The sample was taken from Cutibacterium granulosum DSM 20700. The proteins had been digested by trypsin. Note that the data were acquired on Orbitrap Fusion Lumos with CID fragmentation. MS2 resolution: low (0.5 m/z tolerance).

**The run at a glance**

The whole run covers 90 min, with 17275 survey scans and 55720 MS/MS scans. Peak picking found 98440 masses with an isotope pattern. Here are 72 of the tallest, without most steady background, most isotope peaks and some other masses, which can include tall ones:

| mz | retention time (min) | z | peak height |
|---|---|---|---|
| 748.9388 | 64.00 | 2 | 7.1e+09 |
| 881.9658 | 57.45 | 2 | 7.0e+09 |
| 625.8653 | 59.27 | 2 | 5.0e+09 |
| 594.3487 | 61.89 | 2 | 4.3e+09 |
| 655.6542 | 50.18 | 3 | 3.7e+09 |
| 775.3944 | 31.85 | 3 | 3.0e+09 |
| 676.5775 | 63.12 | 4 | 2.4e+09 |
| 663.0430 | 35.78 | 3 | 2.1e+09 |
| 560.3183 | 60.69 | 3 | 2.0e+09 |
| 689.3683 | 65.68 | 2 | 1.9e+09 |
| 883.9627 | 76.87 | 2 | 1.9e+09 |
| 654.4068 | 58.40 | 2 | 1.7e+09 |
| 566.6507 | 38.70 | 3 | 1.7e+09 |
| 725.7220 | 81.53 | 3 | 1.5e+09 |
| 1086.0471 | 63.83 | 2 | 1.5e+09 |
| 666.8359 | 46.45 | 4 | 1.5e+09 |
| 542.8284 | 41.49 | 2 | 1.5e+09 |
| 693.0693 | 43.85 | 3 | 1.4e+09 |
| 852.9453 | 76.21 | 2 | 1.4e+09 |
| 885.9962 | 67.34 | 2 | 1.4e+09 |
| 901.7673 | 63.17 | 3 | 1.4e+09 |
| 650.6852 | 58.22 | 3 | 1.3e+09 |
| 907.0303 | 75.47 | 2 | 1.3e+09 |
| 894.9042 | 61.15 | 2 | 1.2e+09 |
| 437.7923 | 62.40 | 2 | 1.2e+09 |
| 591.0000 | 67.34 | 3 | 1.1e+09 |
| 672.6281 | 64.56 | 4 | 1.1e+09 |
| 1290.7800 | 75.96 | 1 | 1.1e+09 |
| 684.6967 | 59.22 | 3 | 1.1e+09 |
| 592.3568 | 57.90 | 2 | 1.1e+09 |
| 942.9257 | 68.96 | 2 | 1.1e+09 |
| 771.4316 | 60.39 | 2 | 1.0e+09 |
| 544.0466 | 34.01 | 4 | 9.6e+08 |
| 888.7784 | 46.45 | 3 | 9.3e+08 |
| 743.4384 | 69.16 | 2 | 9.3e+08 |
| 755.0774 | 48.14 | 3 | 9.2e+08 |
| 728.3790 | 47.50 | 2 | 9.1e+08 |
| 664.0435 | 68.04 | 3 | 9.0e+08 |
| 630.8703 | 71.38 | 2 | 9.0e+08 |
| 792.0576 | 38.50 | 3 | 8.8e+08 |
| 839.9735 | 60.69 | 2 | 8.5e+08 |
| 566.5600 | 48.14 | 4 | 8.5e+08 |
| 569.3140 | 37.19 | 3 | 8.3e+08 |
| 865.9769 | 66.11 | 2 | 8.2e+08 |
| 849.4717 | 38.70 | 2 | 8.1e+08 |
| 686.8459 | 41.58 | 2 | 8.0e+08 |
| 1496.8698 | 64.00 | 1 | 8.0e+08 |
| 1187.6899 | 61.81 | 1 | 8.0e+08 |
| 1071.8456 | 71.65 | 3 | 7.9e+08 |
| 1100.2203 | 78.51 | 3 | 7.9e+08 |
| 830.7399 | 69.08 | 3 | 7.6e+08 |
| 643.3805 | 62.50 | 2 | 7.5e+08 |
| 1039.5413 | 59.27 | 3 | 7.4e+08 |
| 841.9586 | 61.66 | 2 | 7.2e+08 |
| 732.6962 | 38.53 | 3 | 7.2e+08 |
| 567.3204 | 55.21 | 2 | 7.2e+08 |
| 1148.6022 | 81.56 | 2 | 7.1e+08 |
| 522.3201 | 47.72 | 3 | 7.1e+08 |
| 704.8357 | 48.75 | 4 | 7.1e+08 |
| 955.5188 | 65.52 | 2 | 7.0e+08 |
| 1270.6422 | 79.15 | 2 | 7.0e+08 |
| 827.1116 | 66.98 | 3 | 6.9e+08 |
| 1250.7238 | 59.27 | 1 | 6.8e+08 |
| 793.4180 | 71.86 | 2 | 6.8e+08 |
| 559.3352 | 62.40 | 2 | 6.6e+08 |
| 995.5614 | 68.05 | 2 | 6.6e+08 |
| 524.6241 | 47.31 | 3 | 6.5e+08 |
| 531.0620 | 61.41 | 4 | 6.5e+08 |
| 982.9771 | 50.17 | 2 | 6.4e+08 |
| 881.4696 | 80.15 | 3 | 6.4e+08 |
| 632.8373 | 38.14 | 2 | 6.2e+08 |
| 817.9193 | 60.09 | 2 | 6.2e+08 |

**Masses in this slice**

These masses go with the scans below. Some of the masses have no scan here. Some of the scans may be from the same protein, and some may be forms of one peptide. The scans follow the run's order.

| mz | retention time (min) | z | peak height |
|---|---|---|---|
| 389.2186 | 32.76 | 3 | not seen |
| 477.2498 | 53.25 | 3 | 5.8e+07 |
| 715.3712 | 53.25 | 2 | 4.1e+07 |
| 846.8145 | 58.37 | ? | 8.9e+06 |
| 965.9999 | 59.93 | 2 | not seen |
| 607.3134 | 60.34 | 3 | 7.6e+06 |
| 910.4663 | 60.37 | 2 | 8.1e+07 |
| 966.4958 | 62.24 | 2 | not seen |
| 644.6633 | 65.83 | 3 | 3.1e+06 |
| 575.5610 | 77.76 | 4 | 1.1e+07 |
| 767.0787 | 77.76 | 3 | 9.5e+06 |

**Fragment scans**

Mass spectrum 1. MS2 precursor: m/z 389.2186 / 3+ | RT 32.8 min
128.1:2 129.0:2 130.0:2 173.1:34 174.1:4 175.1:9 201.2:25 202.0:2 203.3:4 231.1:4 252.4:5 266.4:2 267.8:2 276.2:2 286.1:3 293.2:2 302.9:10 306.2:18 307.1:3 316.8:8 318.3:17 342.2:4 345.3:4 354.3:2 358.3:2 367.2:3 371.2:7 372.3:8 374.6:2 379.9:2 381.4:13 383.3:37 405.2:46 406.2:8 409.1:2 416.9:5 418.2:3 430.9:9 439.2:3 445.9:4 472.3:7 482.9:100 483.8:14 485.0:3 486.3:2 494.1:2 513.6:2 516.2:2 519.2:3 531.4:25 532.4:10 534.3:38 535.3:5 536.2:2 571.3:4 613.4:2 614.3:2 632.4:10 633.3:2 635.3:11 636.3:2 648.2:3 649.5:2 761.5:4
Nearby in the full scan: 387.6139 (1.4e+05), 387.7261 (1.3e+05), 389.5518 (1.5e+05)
Match: FKAAITEVMR (prob. 99%)
Peak identities: 175.1 -> y1, 266.4 -> b5 2+, 276.2 -> b2, 306.2 -> y2, 316.8 -> b6 2+, 318.3 -> y5 2+, 381.4 -> b7 2+, 383.3 -> precursor-H2O 3+, 405.2 -> y3, 406.2 -> y3 M+1, 430.9 -> b8 2+, 445.9 -> y8 2+, 531.4 -> b5, 532.4 -> b5 M+1, 534.3 -> y4, 535.3 -> y4 M+1, 632.4 -> b6, 633.3 -> b6 M+1, 635.3 -> y5, 636.3 -> y5 M+1, 761.5 -> b7

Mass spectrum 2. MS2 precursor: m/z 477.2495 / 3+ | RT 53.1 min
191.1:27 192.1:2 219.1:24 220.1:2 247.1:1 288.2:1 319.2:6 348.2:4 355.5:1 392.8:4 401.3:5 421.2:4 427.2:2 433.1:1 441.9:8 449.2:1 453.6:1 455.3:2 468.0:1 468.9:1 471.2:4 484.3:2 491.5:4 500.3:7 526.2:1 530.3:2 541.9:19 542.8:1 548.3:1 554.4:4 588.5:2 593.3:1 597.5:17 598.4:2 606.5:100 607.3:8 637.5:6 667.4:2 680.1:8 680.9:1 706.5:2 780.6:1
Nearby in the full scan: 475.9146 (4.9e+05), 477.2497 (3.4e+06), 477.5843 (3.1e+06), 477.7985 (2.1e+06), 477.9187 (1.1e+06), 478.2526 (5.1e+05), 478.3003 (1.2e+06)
Match: AFETVGDLLEHAK (prob. 99%)
Peak identities: 191.1 -> a2, 219.1 -> b2, 348.2 -> b3, 421.2 -> a4, 441.9 -> y8 2+, 491.5 -> y9 2+, 541.9 -> y10 2+, 597.5 -> y5, 598.4 -> y5 M+1, 606.5 -> y11 2+, 680.1 -> y12 2+

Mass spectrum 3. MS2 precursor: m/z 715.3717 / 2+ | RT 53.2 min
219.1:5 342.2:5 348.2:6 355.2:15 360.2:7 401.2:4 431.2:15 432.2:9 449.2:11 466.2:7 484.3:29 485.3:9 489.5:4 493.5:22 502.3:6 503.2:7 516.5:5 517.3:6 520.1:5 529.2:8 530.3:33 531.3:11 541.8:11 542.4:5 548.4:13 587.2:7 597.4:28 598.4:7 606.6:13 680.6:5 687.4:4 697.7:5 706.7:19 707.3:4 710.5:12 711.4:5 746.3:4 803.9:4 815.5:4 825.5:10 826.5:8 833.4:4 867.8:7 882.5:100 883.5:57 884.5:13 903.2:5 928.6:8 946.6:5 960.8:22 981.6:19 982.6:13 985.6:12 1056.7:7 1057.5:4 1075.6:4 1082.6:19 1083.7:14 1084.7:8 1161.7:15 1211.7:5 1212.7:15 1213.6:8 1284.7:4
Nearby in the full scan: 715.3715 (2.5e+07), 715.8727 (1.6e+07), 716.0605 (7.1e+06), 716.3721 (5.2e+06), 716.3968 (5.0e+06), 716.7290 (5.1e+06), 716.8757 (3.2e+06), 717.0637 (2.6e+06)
The same neutral mass as scan 2, in a different charge state and at about the same time. The peaks in common include that scan's b2, b3, y5, y10 2+ and y11 2+.
Match: AFETVGDLLEHAK (prob. 99%)
Peak identities: 219.1 -> b2, 348.2 -> b3, 355.2 -> y3, 431.2 -> b4-H2O, 449.2 -> b4, 466.2 -> y4-H2O, 484.3 -> y4, 485.3 -> y4 M+1, 530.3 -> b5-H2O, 531.3 -> b5-H2O M+1, 541.8 -> y10 2+, 548.4 -> b5, 587.2 -> b6-H2O, 597.4 -> y5, 598.4 -> y5 M+1, 606.6 -> y11 2+, 706.7 -> precursor-H2O 2+, 710.5 -> y6, 711.4 -> y6 M+1, 815.5 -> b8-H2O, 825.5 -> y7, 833.4 -> b8, 882.5 -> y8, 883.5 -> y8 M+1, 928.6 -> b9-H2O, 946.6 -> b9, 981.6 -> y9, 982.6 -> y9 M+1, 1075.6 -> b10, 1082.6 -> y10, 1083.7 -> y10 M+1, 1211.7 -> y11, 1212.7 -> b11, 1213.6 -> b11 M+1

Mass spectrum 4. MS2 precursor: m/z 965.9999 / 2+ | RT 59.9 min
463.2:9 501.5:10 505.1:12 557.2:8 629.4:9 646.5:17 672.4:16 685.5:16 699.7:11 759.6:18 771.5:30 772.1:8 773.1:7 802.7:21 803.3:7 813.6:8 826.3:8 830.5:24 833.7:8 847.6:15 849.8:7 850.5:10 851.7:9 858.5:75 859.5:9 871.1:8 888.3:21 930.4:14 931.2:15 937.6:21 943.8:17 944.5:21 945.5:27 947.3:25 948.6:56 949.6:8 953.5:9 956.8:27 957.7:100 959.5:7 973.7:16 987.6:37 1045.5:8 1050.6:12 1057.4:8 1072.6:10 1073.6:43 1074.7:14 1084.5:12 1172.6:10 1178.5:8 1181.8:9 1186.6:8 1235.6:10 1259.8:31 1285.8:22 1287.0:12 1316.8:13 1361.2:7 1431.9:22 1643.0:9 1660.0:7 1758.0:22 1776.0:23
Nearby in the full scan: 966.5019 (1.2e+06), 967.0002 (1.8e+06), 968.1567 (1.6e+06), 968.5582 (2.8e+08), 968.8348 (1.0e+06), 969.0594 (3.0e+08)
Match: RVNFELANEWGNLVNR (prob. 99%)
Peak identities: 501.5 -> y4, 629.4 -> b5-NH3, 646.5 -> b5, 672.4 -> y6, 759.6 -> b6, 813.6 -> b7-NH3, 830.5 -> b7, 858.5 -> y7, 859.5 -> y7 M+1, 888.3 -> y15 2+, 944.5 -> b8, 987.6 -> y8, 1045.5 -> a9, 1073.6 -> b9, 1074.7 -> b9 M+1, 1084.5 -> y9-NH3, 1172.6 -> y10, 1259.8 -> b10, 1285.8 -> y11, 1287.0 -> y11 M+1, 1316.8 -> b11, 1643.0 -> b14, 1758.0 -> y15-NH3

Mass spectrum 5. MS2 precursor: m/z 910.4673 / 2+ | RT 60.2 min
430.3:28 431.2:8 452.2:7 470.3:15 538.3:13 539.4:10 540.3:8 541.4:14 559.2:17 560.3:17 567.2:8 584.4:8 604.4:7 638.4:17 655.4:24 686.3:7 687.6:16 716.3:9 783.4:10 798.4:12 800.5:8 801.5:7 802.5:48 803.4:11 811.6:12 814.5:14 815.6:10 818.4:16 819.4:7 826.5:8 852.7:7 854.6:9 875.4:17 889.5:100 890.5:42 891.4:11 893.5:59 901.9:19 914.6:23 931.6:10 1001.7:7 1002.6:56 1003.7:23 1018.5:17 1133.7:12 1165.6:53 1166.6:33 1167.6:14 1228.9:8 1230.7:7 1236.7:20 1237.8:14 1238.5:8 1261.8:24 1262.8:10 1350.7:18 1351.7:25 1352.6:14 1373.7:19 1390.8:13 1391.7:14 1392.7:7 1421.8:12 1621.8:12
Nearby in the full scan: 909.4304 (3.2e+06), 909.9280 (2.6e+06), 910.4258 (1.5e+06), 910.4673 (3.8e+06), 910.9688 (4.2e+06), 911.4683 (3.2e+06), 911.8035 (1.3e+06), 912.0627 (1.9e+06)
Match: VVSLANAYISDQEPWK (prob. 99%)
Peak identities: 430.3 -> y3, 431.2 -> y3 M+1, 470.3 -> b5, 541.4 -> y4-H2O, 559.2 -> y4, 584.4 -> b6, 638.4 -> b7-NH3, 655.4 -> b7, 800.5 -> b8-H2O, 802.5 -> y6, 803.4 -> y6 M+1, 811.6 -> y14 2+, 818.4 -> b8, 819.4 -> b8 M+1, 889.5 -> y7, 890.5 -> y7 M+1, 901.9 -> precursor-H2O 2+, 914.6 -> b9-NH3, 931.6 -> b9, 1001.7 -> b10-NH3, 1002.6 -> y8, 1003.7 -> y8 M+1, 1018.5 -> b10, 1133.7 -> b11, 1165.6 -> y9, 1166.6 -> y9 M+1, 1236.7 -> y10, 1237.8 -> y10 M+1, 1261.8 -> b12, 1262.8 -> b12 M+1, 1350.7 -> y11, 1373.7 -> b13-NH3, 1390.8 -> b13, 1391.7 -> b13 M+1, 1421.8 -> y12, 1621.8 -> y14

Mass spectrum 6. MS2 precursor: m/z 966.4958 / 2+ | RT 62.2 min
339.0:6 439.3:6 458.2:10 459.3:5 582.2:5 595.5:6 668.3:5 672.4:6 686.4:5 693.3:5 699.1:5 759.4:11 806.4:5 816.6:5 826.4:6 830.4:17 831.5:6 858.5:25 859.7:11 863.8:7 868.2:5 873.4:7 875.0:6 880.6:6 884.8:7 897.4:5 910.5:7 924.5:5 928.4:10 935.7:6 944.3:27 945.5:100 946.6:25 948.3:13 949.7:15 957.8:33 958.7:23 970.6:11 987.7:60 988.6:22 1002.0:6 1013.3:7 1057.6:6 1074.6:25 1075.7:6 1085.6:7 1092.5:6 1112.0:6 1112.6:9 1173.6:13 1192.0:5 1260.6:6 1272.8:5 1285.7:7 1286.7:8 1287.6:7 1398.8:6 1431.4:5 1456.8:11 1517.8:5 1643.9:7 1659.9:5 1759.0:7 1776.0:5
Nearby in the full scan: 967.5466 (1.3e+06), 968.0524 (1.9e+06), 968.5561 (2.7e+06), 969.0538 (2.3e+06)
Compared with scan 4, this peptide measures about 0.99 Da heavier. Recurring here: scan 4's b6, b7, y6, y7 and y8.
Match: RVNFELAN(deam)EWGNLVNR (prob. 99%)
Peak identities: 672.4 -> y6, 759.4 -> b6, 830.4 -> b7, 831.5 -> b7 M+1, 858.5 -> y7, 859.7 -> y7 M+1, 928.4 -> b8-NH3, 945.5 -> b8, 946.6 -> b8 M+1, 957.8 -> precursor-H2O 2+, 970.6 -> y8-NH3, 987.7 -> y8, 988.6 -> y8 M+1, 1057.6 -> b9-NH3, 1074.6 -> b9, 1075.7 -> b9 M+1, 1085.6 -> y9-NH3, 1173.6 -> y10, 1260.6 -> b10, 1286.7 -> y11, 1287.6 -> y11 M+1, 1398.8 -> y12-NH3, 1643.9 -> b14, 1759.0 -> y15-NH3, 1776.0 -> y15

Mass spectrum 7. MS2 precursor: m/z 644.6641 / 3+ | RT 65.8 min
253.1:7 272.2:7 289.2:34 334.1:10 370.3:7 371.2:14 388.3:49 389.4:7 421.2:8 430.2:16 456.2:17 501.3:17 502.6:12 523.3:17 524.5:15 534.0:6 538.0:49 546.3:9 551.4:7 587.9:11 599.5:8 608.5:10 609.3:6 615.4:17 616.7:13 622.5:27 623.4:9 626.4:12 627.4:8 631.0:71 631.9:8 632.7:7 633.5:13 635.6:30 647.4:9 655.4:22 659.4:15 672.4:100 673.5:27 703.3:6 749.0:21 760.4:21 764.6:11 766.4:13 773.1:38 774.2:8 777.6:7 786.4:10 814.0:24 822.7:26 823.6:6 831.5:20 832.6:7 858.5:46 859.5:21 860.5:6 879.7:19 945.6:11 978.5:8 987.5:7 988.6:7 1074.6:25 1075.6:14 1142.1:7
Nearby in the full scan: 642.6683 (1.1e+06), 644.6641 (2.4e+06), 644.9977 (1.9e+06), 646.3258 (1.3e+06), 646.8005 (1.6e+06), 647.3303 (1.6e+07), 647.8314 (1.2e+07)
The same neutral mass as scan 6, in a different charge state, but 4 min later. A modification may sit on another residue here, which would move the fragments between the two sites. The peaks in common include that scan's b8, b9, y6, y7 and y8.
Match: RVN(deam)FELANEWGNLVNR (prob. 95%)
Peak identities: 272.2 -> y2-NH3, 289.2 -> y2, 370.3 -> y3-H2O, 371.2 -> b3, 388.3 -> y3, 389.4 -> y3 M+1, 501.3 -> y4, 538.0 -> b9 2+, 551.4 -> y9 2+, 615.4 -> y5, 631.0 -> b10 2+, 647.4 -> b5, 655.4 -> y6-NH3, 659.4 -> b11 2+, 672.4 -> y6, 673.5 -> y6 M+1, 760.4 -> b6, 773.1 -> b13 2+, 822.7 -> b14 2+, 831.5 -> b7, 832.6 -> b7 M+1, 858.5 -> y7, 859.5 -> y7 M+1, 879.7 -> b15 2+ or y15-H2O 2+, 945.6 -> b8, 987.5 -> y8, 1074.6 -> b9, 1075.6 -> b9 M+1

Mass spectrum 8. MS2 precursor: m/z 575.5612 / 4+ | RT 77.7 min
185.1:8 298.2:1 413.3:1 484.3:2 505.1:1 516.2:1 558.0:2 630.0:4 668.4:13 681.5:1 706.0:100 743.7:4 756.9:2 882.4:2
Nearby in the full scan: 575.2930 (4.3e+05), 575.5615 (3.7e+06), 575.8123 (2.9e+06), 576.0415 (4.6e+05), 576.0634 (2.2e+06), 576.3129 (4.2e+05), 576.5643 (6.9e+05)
Match: ALLDESLKAFETVGDLLEHAK (prob. 90%)
Peak identities: 185.1 -> b2, 298.2 -> b3, 630.0 -> y17 3+, 668.4 -> y18 3+, 706.0 -> y19 3+, 743.7 -> y20 3+, 882.4 -> y8

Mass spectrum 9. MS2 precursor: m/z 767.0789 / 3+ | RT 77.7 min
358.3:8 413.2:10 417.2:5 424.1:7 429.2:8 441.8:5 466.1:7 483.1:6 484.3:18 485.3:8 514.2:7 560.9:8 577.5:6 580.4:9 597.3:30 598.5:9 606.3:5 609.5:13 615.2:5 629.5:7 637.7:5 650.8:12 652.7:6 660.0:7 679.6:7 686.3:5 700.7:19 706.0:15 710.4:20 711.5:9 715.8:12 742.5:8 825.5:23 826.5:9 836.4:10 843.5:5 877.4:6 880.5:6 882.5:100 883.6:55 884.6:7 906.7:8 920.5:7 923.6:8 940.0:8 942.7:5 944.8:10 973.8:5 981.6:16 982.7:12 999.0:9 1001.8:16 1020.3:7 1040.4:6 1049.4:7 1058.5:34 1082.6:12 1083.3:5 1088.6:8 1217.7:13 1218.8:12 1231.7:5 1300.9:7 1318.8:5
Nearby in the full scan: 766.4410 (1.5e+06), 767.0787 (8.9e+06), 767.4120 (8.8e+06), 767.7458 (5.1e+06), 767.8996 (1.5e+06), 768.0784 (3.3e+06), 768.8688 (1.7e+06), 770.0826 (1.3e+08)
Relative to scan 3, this peptide measures about 869.49 Da heavier. The peaks in common include scan 3's y4, y5, y6, y7, y8, y9, y10 and y11 2+. Shifted by that mass: scan 3's b2 to 1088.6 (b10 here), b3 to 1217.7 (b11 here), b4 to 1318.8 (b12 here).
Match: ALLDESLKAFETVGDLLEHAK (prob. 99%)
Peak identities: 413.2 -> b4, 441.8 -> y8 2+, 484.3 -> y4, 485.3 -> y4 M+1, 580.4 -> y5-NH3, 597.3 -> y5, 598.5 -> y5 M+1, 606.3 -> y11 2+, 609.5 -> b11 2+, 629.5 -> b6, 660.0 -> b12 2+, 700.7 -> b13-H2O 2+, 706.0 -> y19 3+, 710.4 -> y6, 711.5 -> y6 M+1, 715.8 -> y13 2+, 742.5 -> b7, 825.5 -> y7, 826.5 -> y7 M+1, 836.4 -> y15 2+, 882.5 -> y8, 883.6 -> y8 M+1, 923.6 -> b9-H2O, 981.6 -> y9, 982.7 -> y9 M+1, 1001.8 -> y18 2+, 1058.5 -> y19 2+, 1082.6 -> y10, 1088.6 -> b10, 1217.7 -> b11, 1218.8 -> b11 M+1, 1318.8 -> b12

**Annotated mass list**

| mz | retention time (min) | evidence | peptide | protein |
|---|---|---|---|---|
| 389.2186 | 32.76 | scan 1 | FKAAITEVMR | metG |
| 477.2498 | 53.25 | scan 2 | AFETVGDLLEHAK | metG |
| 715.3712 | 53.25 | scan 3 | AFETVGDLLEHAK | metG |
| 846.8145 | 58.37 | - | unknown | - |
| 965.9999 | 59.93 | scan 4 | RVNFELANEWGNLVNR | metG |
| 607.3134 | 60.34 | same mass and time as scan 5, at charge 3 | VVSLANAYISDQEPWK | metG |
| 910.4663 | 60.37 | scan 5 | VVSLANAYISDQEPWK | metG |
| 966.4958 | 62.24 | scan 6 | RVNFELAN(deam)EWGNLVNR | metG |
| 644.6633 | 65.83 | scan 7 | RVN(deam)FELANEWGNLVNR | metG |
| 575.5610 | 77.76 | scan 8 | ALLDESLKAFETVGDLLEHAK | metG |
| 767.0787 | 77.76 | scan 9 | ALLDESLKAFETVGDLLEHAK | metG |

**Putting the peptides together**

- Scans 1, 2, 3, 4, 5, 6, 7, 8 and 9: 5 peptides of Methionine--tRNA ligase (metG, U1EWJ4). These scans cover residues 396-411 and 435-481 of its 596 residues.